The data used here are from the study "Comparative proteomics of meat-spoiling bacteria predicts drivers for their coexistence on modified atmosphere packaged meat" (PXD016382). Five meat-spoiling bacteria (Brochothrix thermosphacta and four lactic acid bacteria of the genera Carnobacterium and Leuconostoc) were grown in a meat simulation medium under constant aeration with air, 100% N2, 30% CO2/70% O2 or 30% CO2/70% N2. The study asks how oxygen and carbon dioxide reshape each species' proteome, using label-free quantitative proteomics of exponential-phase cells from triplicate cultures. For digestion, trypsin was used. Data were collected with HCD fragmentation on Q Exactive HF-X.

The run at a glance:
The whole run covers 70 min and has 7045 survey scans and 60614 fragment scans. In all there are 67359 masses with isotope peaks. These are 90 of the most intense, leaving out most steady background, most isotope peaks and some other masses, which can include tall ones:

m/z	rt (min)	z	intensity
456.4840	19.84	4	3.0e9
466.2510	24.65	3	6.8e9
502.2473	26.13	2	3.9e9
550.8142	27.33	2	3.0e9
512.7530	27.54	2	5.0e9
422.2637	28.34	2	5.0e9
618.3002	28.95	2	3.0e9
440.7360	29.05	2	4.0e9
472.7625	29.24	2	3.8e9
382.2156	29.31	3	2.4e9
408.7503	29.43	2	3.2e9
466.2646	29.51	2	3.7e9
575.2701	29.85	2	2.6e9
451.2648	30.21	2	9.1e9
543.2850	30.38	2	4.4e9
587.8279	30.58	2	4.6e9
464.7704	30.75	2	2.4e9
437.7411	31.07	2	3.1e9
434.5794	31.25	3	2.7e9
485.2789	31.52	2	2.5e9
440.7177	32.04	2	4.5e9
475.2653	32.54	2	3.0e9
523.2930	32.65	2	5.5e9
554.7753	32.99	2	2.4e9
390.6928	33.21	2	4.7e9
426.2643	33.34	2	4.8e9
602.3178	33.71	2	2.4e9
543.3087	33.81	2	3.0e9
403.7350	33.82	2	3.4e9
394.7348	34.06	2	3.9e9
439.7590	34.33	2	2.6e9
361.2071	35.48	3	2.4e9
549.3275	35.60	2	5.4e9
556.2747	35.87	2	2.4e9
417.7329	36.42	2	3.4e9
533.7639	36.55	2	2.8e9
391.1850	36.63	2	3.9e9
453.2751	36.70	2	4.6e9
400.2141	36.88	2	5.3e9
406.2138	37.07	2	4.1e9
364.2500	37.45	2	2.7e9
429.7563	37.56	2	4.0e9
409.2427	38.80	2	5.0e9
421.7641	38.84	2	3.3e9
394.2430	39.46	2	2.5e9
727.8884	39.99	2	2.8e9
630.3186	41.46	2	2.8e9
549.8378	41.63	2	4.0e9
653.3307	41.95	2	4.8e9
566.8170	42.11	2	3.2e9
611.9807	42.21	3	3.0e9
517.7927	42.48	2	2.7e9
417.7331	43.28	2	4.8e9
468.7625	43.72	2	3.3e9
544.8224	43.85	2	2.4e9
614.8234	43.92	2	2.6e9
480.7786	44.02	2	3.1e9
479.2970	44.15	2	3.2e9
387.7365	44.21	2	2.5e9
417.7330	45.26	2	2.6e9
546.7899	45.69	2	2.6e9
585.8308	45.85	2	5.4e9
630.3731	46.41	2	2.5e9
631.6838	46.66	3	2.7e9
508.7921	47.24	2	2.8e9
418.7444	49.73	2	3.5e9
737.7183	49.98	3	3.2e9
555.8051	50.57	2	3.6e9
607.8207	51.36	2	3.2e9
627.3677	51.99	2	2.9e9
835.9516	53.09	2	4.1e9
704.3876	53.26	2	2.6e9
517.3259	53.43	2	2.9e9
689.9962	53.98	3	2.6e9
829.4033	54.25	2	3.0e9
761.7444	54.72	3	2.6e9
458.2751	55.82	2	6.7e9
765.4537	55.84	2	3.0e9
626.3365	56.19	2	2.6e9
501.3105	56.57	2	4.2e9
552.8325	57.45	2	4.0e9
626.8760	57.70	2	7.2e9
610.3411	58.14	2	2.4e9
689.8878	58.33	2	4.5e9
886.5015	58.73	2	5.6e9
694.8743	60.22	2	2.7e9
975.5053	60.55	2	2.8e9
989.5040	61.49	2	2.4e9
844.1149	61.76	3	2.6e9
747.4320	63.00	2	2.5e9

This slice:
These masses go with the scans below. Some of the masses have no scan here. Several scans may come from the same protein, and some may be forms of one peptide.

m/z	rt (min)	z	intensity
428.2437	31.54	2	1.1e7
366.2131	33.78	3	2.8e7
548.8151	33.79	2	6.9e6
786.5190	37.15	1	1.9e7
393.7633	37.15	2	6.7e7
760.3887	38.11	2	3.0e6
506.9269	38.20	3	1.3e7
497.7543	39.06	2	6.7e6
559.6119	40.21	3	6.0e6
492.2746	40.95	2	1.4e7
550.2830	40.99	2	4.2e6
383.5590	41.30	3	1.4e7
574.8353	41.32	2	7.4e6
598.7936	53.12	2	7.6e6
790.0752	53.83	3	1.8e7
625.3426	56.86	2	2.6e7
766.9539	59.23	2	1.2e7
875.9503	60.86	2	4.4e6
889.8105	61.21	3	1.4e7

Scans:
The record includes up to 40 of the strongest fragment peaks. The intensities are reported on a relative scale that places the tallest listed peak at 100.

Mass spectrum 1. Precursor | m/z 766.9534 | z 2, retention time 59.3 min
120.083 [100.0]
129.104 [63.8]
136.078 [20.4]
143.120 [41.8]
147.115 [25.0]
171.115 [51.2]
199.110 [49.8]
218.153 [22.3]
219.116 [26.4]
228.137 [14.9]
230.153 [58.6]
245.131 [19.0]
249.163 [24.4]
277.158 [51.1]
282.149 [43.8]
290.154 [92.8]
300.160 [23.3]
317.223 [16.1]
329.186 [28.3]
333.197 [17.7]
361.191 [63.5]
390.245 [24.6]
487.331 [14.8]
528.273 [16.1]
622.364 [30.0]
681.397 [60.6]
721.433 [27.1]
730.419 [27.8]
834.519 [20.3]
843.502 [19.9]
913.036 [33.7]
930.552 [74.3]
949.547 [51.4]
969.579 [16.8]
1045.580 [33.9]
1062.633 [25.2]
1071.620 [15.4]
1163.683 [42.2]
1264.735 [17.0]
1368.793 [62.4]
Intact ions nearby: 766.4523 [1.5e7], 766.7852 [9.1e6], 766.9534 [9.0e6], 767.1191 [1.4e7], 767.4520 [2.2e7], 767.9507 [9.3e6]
Top candidate: AVPTTIDLVTFAGVK isolated at M+1 - 99%
Source protein: Uncharacterized protein (C122C_0849, A0A9Q3XTE3)
Marked peaks: [(120.083, "imm F"), (129.104, "y1-H2O"), (681.397, "y13++"), (949.547, "y9"), (171.115, "b2"), (282.149, "internal-PTT-H2O"), (1163.683, "y11"), (143.120, "a2"), (622.364, "y6"), (721.433, "y7"), (1062.633, "y10"), (147.115, "y1"), (300.160, "internal-PTT"), (834.519, "y8"), (1264.735, "y12"), (528.273, "internal-PTTID"), (228.137, "internal-AGV")]

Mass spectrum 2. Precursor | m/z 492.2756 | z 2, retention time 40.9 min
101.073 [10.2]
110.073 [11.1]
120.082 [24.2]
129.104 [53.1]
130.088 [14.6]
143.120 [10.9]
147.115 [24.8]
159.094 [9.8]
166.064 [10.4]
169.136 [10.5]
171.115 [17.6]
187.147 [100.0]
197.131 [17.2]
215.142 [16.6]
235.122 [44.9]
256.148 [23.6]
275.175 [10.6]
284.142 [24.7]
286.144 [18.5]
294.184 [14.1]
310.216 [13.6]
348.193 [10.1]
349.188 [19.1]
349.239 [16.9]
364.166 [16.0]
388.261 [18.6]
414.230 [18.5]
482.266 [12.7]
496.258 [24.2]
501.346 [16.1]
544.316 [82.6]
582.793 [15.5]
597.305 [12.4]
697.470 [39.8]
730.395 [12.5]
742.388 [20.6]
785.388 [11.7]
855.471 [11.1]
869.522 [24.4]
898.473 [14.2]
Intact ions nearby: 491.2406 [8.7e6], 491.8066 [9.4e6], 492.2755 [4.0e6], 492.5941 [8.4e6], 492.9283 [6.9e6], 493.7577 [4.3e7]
Top candidate: VGPWPVSNK - 99%
Source protein: Uncharacterized protein (C122C_1299, A0ABP2B4V9)
Marked peaks: [(544.316, "y5"), (129.104, "a2"), (147.115, "y1"), (414.230, "y7++"), (130.088, "y1-NH3"), (730.395, "y6"), (348.193, "y3"), (159.094, "imm W")]
Apparently also in the isolation window: IGDPVIIQK (2+), giving b2 171.115, y2 275.175, b3 286.144, y3 388.261, b5 482.266, y4 501.346, y6 697.470, y8 869.522

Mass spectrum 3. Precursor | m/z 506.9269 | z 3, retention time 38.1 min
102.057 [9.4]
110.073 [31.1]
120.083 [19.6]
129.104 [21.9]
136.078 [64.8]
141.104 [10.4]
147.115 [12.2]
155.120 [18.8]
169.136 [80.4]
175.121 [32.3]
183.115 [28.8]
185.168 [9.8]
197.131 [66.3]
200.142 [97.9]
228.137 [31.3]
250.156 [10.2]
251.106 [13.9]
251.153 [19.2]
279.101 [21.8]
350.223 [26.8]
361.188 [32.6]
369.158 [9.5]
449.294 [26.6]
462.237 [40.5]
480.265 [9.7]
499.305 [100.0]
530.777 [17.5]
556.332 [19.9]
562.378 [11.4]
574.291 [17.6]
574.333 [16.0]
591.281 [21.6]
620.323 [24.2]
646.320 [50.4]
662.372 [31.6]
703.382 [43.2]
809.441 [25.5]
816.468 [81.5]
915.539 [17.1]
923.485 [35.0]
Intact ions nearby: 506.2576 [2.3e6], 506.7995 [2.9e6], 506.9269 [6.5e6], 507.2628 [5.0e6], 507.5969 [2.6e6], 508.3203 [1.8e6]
Top candidate: NLSGSHNFYPQVR - 99%
Source protein: Uncharacterized protein (C122C_1299, A0ABP2B4V9)
Marked peaks: [(499.305, "y4"), (200.142, "a2"), (136.078, "imm Y"), (646.320, "y11++"), (923.485, "y7"), (175.121, "y1"), (662.372, "y5"), (228.137, "b2"), (110.073, "imm H"), (809.441, "y6"), (120.083, "imm F"), (574.291, "y9++"), (530.777, "y8++"), (250.156, "y4++"), (369.158, "internal-SGSH")]

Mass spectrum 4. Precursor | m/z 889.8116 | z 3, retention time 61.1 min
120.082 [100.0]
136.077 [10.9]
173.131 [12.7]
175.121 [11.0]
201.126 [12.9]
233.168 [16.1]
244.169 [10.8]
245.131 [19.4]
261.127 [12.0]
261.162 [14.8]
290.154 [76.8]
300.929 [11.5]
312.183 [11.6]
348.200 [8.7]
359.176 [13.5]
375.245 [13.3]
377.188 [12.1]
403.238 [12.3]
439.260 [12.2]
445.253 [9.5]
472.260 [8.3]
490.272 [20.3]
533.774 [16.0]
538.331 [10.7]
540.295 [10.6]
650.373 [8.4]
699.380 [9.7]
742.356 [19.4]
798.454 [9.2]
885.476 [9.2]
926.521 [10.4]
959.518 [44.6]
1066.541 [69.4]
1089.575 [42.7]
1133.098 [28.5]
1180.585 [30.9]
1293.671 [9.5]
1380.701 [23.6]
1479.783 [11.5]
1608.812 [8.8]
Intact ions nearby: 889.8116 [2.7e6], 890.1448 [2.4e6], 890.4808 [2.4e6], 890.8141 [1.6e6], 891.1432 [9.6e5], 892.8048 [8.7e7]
Top candidate: AAFLSPYPVLEVSLNPNISDVEHR - 99%
Source protein: Uncharacterized protein (C122C_1299, A0ABP2B4V9)
Marked peaks: [(120.082, "imm F"), (290.154, "b3"), (1066.541, "y9"), (959.518, "y17++"), (1089.575, "y19++"), (1180.585, "y10"), (1133.098, "y20++"), (1380.701, "y12"), (490.272, "b5"), (742.356, "y6"), (233.168, "internal-FL-CO"), (533.774, "y9++"), (261.162, "internal-FL"), (375.245, "a4"), (201.126, "internal-LS"), (173.131, "internal-LS-CO"), (403.238, "b4"), (439.260, "internal-PVLE"), (261.127, "internal-PY"), (312.183, "y2"), (1479.783, "y13"), (175.121, "y1"), (136.077, "imm Y"), (538.331, "internal-PVLEV"), (540.295, "y4"), (699.380, "internal-PYPVLE"), (1293.671, "y11"), (445.253, "internal-FLSP"), (1608.812, "y14"), (472.260, "b5-H2O")]

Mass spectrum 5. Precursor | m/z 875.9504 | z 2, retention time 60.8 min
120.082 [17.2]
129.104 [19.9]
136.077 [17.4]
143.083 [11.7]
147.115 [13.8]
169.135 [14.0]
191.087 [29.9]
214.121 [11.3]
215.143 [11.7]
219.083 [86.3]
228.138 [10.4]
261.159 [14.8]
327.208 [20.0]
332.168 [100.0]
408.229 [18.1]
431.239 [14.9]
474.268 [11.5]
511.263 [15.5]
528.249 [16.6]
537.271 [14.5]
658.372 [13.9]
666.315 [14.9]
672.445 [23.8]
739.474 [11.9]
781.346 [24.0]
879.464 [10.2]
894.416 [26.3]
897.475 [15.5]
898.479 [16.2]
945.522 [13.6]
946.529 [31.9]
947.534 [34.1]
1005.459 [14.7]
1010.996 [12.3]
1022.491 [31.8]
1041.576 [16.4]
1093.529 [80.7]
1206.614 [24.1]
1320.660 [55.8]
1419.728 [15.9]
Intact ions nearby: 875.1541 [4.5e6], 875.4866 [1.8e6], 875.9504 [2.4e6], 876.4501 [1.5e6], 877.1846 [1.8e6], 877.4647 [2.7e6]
Top candidate: SMLVNLAQLDEEFNK - 99%
Source protein: UPF0237 protein C122C_1218 (C122C_1218, A0A9Q3XT21)
Marked peaks: [(332.168, "b3"), (219.083, "b2"), (1093.529, "y9"), (1320.660, "y11"), (1022.491, "y8"), (191.087, "a2"), (1206.614, "y10"), (781.346, "y6"), (327.208, "internal-LVN"), (129.104, "y1-H2O"), (408.229, "y3"), (120.082, "imm F"), (1419.728, "y12"), (666.315, "y5"), (431.239, "b4"), (261.159, "y2"), (1005.459, "y8-NH3"), (537.271, "y4"), (658.372, "b6"), (147.115, "y1"), (214.121, "internal-VN"), (228.138, "internal-NL")]

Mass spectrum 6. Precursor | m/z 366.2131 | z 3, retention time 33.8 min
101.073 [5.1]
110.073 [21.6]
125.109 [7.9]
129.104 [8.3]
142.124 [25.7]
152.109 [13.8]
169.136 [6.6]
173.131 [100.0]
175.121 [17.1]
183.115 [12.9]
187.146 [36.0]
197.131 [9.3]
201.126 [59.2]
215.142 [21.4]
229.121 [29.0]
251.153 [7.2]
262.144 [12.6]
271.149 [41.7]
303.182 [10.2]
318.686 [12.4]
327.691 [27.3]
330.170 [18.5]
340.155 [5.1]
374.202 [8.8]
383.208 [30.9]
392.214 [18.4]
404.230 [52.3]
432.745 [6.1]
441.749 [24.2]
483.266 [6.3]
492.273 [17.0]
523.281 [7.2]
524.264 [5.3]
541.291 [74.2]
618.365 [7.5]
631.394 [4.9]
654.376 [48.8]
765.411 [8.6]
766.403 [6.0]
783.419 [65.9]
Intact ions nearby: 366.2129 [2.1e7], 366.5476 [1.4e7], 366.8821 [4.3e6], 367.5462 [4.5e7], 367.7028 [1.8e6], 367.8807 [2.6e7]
Top candidate: LTVEIHTQR - 99%
Source protein: UPF0237 protein C122C_1218 (C122C_1218, A0A9Q3XT21)
Marked peaks: [(173.131, "internal-TV-CO"), (541.291, "y4"), (783.419, "y6"), (201.126, "internal-TV"), (404.230, "y3"), (654.376, "y5"), (271.149, "y4++"), (187.146, "a2"), (383.208, "y6-H2O++"), (229.121, "internal-VE"), (327.691, "y5++"), (441.749, "y7++"), (110.073, "imm H"), (215.142, "b2"), (330.170, "internal-TVE"), (392.214, "y6++"), (175.121, "y1"), (492.273, "y8++"), (183.115, "internal-TV-H2O"), (262.144, "y4-H2O++"), (318.686, "y5-H2O++"), (303.182, "y2"), (197.131, "b2-H2O"), (765.411, "y6-H2O"), (523.281, "y4-H2O"), (251.153, "internal-IH"), (483.266, "y8-H2O++"), (432.745, "y7-H2O++"), (524.264, "y4-NH3"), (101.073, "imm Q")]

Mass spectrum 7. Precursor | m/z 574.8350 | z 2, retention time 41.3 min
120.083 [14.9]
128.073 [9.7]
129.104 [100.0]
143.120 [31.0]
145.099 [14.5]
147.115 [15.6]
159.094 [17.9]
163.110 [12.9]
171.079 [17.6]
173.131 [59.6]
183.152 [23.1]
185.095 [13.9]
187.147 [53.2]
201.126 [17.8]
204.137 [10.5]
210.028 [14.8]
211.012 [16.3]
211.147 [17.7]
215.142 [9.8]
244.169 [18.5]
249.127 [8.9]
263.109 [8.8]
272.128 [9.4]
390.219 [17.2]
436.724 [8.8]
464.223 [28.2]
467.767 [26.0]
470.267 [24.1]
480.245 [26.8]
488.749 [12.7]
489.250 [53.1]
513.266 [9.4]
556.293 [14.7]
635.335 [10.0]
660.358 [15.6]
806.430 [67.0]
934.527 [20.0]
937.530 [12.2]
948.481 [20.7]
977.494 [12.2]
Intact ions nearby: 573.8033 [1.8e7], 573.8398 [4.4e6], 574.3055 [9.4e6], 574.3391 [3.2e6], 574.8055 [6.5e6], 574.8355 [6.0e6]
Top candidate: TLKPWQTFK - 90%
Source protein: Uncharacterized protein (C122C_1299, A0ABP2B4V9)
Marked peaks: [(129.104, "y1-H2O"), (806.430, "y6"), (187.147, "a2"), (467.767, "y7++"), (934.527, "y7"), (159.094, "imm W"), (147.115, "y1"), (120.083, "imm F"), (215.142, "b2")]

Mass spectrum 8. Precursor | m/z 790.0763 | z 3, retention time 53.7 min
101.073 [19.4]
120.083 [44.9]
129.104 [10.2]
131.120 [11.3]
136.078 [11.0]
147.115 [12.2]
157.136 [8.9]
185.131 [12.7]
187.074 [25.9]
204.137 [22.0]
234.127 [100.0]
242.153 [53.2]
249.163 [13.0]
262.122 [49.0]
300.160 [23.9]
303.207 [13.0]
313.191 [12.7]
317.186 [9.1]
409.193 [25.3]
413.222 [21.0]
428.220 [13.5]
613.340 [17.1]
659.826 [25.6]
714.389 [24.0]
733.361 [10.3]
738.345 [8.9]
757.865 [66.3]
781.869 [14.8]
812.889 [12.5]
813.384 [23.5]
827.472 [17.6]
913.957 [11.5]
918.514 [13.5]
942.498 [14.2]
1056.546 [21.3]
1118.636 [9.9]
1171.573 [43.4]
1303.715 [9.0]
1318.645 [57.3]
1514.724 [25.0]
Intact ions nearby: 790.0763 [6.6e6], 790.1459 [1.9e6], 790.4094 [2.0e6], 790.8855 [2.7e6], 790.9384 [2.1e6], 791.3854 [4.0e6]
Top candidate: GELQIALQPWENDGHYNVVGK isolated at M+1 - 90%
Source protein: Uncharacterized protein (C122C_1299, A0ABP2B4V9)
Marked peaks: [(757.865, "y13++"), (187.074, "b2"), (1514.724, "y13"), (300.160, "b3"), (813.384, "y14-NH3++"), (204.137, "y2"), (101.073, "imm Q"), (428.220, "b4"), (303.207, "y3"), (313.191, "internal-QIA"), (812.889, "y14-H2O++"), (147.115, "y1"), (913.957, "y16++"), (136.078, "imm Y"), (129.104, "y1-H2O")]

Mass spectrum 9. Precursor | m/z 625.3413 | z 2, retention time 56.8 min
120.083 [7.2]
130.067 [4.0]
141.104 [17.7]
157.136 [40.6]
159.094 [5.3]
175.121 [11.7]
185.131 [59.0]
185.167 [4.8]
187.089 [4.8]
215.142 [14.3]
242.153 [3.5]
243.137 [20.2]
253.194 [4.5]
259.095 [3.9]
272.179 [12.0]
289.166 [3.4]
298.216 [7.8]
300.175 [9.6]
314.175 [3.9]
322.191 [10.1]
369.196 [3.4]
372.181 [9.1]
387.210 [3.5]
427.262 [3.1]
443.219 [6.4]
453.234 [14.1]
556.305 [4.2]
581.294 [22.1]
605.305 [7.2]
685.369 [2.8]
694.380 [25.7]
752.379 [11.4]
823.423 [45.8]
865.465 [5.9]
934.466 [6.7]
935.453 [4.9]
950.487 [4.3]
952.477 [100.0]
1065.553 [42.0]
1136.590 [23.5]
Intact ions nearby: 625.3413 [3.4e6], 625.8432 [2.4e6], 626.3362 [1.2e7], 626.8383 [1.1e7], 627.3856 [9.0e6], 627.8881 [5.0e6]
Top candidate: IAIEELQMFR - 99%
Source protein: Uncharacterized protein (C122C_1299, A0ABP2B4V9)
Marked peaks: [(952.477, "y7"), (185.131, "b2"), (823.423, "y6"), (1065.553, "y8"), (157.136, "a2"), (694.380, "y5"), (1136.590, "y9"), (581.294, "y4"), (243.137, "internal-IE"), (215.142, "internal-IE-CO"), (453.234, "y3"), (175.121, "y1"), (322.191, "y2"), (372.181, "internal-IEE"), (298.216, "b3"), (120.083, "imm F"), (934.466, "y7-H2O"), (443.219, "internal-AIEE"), (556.305, "b5"), (314.175, "internal-AIE"), (259.095, "internal-EE"), (242.153, "internal-LQ"), (427.262, "b4")]
Apparently also in the isolation window: LWSLFNTTNR (2+), giving y2 289.166, b2 300.175, b3 387.210, y5 605.305, y6 752.379, y7 865.465

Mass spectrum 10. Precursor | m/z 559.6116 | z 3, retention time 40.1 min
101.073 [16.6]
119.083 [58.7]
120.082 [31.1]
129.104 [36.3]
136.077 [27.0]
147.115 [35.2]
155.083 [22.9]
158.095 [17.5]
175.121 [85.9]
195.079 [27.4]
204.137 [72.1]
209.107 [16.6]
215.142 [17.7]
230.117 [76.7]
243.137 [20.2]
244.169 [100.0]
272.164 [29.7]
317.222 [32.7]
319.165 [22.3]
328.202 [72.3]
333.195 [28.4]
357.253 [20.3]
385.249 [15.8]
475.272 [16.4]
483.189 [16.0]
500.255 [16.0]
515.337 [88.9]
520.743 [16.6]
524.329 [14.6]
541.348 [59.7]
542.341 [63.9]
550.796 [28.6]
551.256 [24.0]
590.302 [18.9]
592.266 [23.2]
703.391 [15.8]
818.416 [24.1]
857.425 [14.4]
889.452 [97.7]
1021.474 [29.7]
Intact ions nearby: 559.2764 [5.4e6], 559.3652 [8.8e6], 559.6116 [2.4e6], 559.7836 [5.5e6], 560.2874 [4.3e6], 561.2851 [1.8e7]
Top candidate: AHNLETSAFIDGDTGK isolated at M+1 - 30%; or NPERYQAEQEERK - 10%; or something unlisted - 60%
Different peptides fit this precursor.
Source protein: Uncharacterized protein (C122C_1299, A0ABP2B4V9), if the peptide is right
Marked peaks, taking the likeliest candidate: [(230.117, "y5-H2O++"), (204.137, "y2"), (147.115, "y1"), (120.082, "imm F"), (592.266, "y6"), (209.107, "b2")]

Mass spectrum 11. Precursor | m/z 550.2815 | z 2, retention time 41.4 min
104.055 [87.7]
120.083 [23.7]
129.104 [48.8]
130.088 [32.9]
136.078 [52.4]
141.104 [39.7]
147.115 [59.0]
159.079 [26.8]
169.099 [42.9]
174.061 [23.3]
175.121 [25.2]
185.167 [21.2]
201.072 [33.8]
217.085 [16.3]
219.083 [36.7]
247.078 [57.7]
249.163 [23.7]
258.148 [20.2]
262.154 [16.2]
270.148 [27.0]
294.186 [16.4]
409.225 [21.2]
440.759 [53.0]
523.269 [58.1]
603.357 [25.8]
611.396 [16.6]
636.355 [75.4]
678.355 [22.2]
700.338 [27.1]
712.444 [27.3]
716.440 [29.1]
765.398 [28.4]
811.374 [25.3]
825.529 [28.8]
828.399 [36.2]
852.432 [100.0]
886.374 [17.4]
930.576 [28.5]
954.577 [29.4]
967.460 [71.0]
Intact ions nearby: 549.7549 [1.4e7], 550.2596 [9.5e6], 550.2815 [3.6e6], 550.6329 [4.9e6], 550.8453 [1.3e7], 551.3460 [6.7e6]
Top candidate: TGLQENYFK - 99%
Source protein: Uncharacterized protein (C122C_1299, A0ABP2B4V9)
Marked peaks: [(147.115, "y1"), (136.078, "imm Y"), (129.104, "y1-H2O"), (828.399, "y6"), (130.088, "y1-NH3"), (700.338, "y5"), (159.079, "b2"), (811.374, "y6-NH3"), (120.083, "imm F"), (294.186, "y2")]

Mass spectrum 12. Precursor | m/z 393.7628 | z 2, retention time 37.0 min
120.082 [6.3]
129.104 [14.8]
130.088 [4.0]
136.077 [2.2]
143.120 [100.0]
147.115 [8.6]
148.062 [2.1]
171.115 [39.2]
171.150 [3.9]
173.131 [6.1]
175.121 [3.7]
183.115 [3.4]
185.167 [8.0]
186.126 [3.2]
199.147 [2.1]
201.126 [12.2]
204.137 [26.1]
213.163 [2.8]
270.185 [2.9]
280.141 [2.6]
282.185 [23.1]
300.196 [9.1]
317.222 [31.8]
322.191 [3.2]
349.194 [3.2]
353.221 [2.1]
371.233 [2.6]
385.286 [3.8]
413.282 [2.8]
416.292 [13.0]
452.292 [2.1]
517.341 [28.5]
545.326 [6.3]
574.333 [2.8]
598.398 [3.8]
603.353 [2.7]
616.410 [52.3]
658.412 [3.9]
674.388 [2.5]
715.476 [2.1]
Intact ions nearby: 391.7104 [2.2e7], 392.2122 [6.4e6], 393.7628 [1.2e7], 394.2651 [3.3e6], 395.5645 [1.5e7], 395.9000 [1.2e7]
Top candidate: AVVTVIGK - 99%
Source protein: UPF0237 protein C122C_1218 (C122C_1218, A0A9Q3XT21)
Marked peaks: [(143.120, "a2"), (616.410, "y6"), (171.115, "b2"), (317.222, "y3"), (517.341, "y5"), (204.137, "y2"), (129.104, "y1-H2O"), (416.292, "y4"), (201.126, "internal-VT"), (300.196, "y3-NH3"), (147.115, "y1"), (185.167, "internal-VI-CO"), (173.131, "internal-VT-CO"), (130.088, "y1-NH3"), (171.150, "internal-VV-CO"), (598.398, "y6-H2O"), (183.115, "internal-VT-H2O"), (186.126, "y2-H2O"), (270.185, "b3"), (213.163, "internal-VI"), (413.282, "internal-VTVI"), (371.233, "b4"), (452.292, "b5-H2O"), (353.221, "b4-H2O"), (715.476, "y7"), (199.147, "internal-VV")]

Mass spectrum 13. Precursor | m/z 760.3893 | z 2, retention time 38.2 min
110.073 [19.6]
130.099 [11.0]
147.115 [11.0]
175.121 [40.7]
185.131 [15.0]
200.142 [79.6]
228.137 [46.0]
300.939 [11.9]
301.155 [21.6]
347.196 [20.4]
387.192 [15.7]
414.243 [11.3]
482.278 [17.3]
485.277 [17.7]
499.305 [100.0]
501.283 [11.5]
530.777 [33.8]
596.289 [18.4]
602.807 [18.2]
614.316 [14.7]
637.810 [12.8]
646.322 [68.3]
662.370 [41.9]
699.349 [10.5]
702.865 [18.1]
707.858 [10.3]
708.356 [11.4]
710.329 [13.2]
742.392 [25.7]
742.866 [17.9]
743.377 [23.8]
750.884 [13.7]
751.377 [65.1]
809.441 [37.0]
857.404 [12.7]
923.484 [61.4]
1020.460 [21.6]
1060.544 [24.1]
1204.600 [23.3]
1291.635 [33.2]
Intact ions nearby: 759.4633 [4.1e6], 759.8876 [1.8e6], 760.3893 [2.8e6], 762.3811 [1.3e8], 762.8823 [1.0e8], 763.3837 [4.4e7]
Top candidate: NLSGSHNFYPQVR isolated at M+1 - 99%
Source protein: Uncharacterized protein (C122C_1299, A0ABP2B4V9)
Marked peaks: [(499.305, "y4"), (200.142, "a2"), (646.322, "y11++"), (751.377, "p-NH3++"), (923.484, "y7"), (228.137, "b2"), (662.370, "y5"), (175.121, "y1"), (809.441, "y6"), (530.777, "y8++"), (1291.635, "y11"), (1060.544, "y8"), (1204.600, "y10"), (1020.460, "b9"), (110.073, "imm H"), (596.289, "b6"), (602.807, "y10++"), (702.865, "y12++"), (482.278, "y4-NH3"), (750.884, "p-H2O++"), (710.329, "b7"), (637.810, "y11-NH3++"), (857.404, "b8")]

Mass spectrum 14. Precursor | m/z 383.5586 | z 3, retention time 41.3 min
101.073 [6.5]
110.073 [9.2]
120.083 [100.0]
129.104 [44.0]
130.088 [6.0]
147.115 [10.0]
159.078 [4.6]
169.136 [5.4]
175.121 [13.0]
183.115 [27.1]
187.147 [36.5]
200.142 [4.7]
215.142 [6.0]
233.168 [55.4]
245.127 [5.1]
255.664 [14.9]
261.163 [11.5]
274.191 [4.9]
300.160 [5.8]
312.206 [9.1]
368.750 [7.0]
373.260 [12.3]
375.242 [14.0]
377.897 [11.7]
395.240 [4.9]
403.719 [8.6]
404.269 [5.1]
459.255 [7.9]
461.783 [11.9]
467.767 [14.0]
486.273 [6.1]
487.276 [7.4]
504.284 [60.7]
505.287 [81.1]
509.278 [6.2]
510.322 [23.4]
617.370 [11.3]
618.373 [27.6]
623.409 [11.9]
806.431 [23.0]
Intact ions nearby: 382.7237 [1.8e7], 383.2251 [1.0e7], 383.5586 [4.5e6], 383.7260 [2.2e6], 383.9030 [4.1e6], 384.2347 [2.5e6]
The same neutral mass as scan 7, in a different charge state and at about the same time. Shared peaks include scan 7's b2, y1, y6 and y7++.
Top candidate: TLKPWQTFK - 90%
Source protein: Uncharacterized protein (C122C_1299, A0ABP2B4V9)
Marked peaks: [(120.083, "imm F"), (505.287, "y4-H2O"), (129.104, "y1-H2O"), (187.147, "a2"), (806.431, "y6"), (467.767, "y7++"), (147.115, "y1"), (403.719, "y6++"), (459.255, "y7-NH3++"), (101.073, "imm Q"), (215.142, "b2"), (130.088, "y1-NH3")]

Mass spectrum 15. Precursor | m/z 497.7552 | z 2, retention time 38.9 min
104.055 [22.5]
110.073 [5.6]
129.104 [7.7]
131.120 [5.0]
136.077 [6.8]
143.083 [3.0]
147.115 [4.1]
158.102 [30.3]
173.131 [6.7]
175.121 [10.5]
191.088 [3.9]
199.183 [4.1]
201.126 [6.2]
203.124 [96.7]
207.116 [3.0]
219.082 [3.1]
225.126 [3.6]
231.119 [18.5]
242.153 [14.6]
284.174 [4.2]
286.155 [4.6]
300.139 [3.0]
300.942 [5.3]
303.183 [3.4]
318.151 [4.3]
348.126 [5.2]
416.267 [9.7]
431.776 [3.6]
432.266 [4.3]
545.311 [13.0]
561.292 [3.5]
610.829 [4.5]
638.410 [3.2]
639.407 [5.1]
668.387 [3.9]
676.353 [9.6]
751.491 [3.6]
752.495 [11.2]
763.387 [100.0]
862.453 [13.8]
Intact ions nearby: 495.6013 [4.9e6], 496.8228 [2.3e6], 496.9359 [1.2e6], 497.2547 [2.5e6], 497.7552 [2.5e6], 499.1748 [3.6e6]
Top candidate: MVSMEIQR isolated at M+1 - 99%
Source protein: Uncharacterized protein (C122C_1299, A0ABP2B4V9)
Marked peaks: [(763.387, "y6"), (203.124, "a2"), (104.055, "imm M"), (231.119, "b2"), (242.153, "internal-IQ"), (862.453, "y7"), (545.311, "y4"), (175.121, "y1"), (416.267, "y3"), (676.353, "y5"), (348.126, "internal-SME"), (286.155, "y2-NH3"), (318.151, "b3"), (191.088, "internal-SM-CO"), (303.183, "y2"), (219.082, "internal-SM"), (300.139, "b3-H2O")]

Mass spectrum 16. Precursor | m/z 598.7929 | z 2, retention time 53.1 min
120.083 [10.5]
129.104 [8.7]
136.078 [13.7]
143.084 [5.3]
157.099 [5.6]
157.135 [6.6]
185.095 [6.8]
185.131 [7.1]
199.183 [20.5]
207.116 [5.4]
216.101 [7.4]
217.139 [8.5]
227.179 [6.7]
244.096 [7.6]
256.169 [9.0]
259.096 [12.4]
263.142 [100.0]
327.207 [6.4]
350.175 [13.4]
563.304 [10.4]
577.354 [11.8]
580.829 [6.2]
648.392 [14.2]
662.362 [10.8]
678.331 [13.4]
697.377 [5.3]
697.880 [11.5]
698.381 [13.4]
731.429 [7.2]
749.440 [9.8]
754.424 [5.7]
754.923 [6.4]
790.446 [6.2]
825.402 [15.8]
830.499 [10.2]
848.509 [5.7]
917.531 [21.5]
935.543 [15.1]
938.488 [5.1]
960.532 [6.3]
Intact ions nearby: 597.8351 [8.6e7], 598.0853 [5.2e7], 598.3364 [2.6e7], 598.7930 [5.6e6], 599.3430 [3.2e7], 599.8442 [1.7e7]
Top candidate: EEIFDAMSRV - 90%
Source protein: UPF0237 protein C122C_1218 (C122C_1218, A0A9Q3XT21)
Marked peaks: [(825.402, "y7"), (678.331, "y6"), (259.096, "b2"), (120.083, "imm F"), (563.304, "y5"), (938.488, "y8")]

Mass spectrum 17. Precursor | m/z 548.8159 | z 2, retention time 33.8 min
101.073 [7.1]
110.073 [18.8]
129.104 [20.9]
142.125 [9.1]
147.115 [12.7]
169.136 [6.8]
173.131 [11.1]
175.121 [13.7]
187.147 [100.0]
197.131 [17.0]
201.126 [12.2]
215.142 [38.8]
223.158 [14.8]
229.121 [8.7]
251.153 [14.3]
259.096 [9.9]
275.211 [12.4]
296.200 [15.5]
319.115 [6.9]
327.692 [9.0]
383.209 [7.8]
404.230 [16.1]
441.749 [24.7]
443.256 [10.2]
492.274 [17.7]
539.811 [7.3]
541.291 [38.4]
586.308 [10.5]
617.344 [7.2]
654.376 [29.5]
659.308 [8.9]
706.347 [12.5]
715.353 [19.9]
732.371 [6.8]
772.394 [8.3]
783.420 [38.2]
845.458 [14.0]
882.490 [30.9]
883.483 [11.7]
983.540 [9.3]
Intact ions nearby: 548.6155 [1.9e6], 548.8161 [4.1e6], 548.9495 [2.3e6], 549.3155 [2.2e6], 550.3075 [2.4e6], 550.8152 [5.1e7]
Same neutral mass as scan 6, in a different charge state and at about the same time. The peaks in common include scan 6's y1, y3, y4, y5, y5++, y6, y7++ and y8++.
Top candidate: LTVEIHTQR - 99%
Source protein: UPF0237 protein C122C_1218 (C122C_1218, A0A9Q3XT21)
Marked peaks: [(187.147, "a2"), (215.142, "b2"), (541.291, "y4"), (783.420, "y6"), (882.490, "y7"), (654.376, "y5"), (441.749, "y7++"), (110.073, "imm H"), (492.274, "y8++"), (197.131, "b2-H2O"), (404.230, "y3"), (296.200, "b3-H2O"), (223.158, "internal-IH-CO"), (251.153, "internal-IH"), (175.121, "y1"), (201.126, "internal-TV"), (173.131, "internal-TV-CO"), (443.256, "b4"), (983.540, "y8"), (327.692, "y5++"), (229.121, "internal-VE"), (383.209, "y6-H2O++"), (539.811, "p-H2O++"), (101.073, "imm Q")]

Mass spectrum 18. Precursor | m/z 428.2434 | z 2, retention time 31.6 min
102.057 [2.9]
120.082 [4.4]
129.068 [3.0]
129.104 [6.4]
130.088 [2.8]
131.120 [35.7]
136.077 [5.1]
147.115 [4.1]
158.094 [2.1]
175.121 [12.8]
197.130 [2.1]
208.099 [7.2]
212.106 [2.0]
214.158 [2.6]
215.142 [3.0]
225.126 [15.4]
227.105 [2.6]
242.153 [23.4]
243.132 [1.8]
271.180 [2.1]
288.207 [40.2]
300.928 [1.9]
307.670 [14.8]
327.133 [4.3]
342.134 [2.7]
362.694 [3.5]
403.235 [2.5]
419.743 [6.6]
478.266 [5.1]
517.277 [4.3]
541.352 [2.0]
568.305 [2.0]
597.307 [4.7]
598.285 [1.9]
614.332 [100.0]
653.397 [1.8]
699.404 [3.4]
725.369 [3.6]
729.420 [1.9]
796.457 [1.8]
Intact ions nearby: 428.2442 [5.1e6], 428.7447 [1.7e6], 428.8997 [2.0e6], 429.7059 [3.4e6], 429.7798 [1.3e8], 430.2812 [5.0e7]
Top candidate: LQPNDLR - 98%
Source protein: Uncharacterized protein (C122C_0849, A0A9Q3XTE3)
Marked peaks: [(614.332, "y5"), (288.207, "y2"), (242.153, "b2"), (225.126, "b2-NH3"), (307.670, "y5++"), (175.121, "y1"), (597.307, "y5-NH3"), (327.133, "internal-PND"), (517.277, "y4"), (725.369, "y6-NH3"), (362.694, "y6-H2O++"), (214.158, "a2"), (403.235, "y3"), (271.180, "y2-NH3"), (158.094, "y1-NH3"), (212.106, "internal-PN")]

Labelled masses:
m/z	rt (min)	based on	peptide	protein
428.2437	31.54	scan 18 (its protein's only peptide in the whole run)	LQPNDLR	Uncharacterized protein (A0A9Q3XTE3) (rests on one peptide)
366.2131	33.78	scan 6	LTVEIHTQR	UPF0237 protein C122C_1218 (A0A9Q3XT21)
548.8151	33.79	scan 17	LTVEIHTQR	UPF0237 protein C122C_1218 (A0A9Q3XT21)
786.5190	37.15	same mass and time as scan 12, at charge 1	AVVTVIGK	UPF0237 protein C122C_1218 (A0A9Q3XT21)
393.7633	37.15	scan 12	AVVTVIGK	UPF0237 protein C122C_1218 (A0A9Q3XT21)
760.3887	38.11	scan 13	NLSGSHNFYPQVR isolated at M+1	Uncharacterized protein (A0ABP2B4V9)
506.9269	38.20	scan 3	NLSGSHNFYPQVR	Uncharacterized protein (A0ABP2B4V9)
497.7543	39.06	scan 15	MVSMEIQR isolated at M+1	Uncharacterized protein (A0ABP2B4V9)
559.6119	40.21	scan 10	AHNLETSAFIDGDTGK isolated at M+1 (only a guess)	Uncharacterized protein (A0ABP2B4V9), if the peptide is right
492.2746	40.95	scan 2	VGPWPVSNK	Uncharacterized protein (A0ABP2B4V9)
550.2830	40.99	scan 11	TGLQENYFK	Uncharacterized protein (A0ABP2B4V9)
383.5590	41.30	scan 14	TLKPWQTFK	Uncharacterized protein (A0ABP2B4V9)
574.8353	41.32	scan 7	TLKPWQTFK	Uncharacterized protein (A0ABP2B4V9)
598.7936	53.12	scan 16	EEIFDAMSRV	UPF0237 protein C122C_1218 (A0A9Q3XT21)
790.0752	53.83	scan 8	GELQIALQPWENDGHYNVVGK isolated at M+1	Uncharacterized protein (A0ABP2B4V9)
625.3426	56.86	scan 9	IAIEELQMFR	Uncharacterized protein (A0ABP2B4V9)
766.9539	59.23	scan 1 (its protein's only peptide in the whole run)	AVPTTIDLVTFAGVK isolated at M+1	Uncharacterized protein (A0A9Q3XTE3) (rests on one peptide)
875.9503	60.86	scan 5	SMLVNLAQLDEEFNK	UPF0237 protein C122C_1218 (A0A9Q3XT21)
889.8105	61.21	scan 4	AAFLSPYPVLEVSLNPNISDVEHR	Uncharacterized protein (A0ABP2B4V9)

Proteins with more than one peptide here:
- Scans 1 and 18: 2 peptides of Uncharacterized protein (C122C_0849, A0A9Q3XTE3). These scans cover residues 5-11 and 61-75 of its 98 residues.
- Scans 2, 3, 4, 7, 8, 9, 11, 13, 14 and 15: 8 peptides of Uncharacterized protein (C122C_1299, A0ABP2B4V9). These scans cover residues 11-32, 56-72, 109-142, 189-209 and 220-228 of its 232 residues. Scan 10 may belong here too.
- Scans 5, 6, 12, 16 and 17: 4 peptides of UPF0237 protein C122C_1218 (C122C_1218, A0A9Q3XT21). These scans cover residues 4-11, 46-60 and 72-90 of its 90 residues.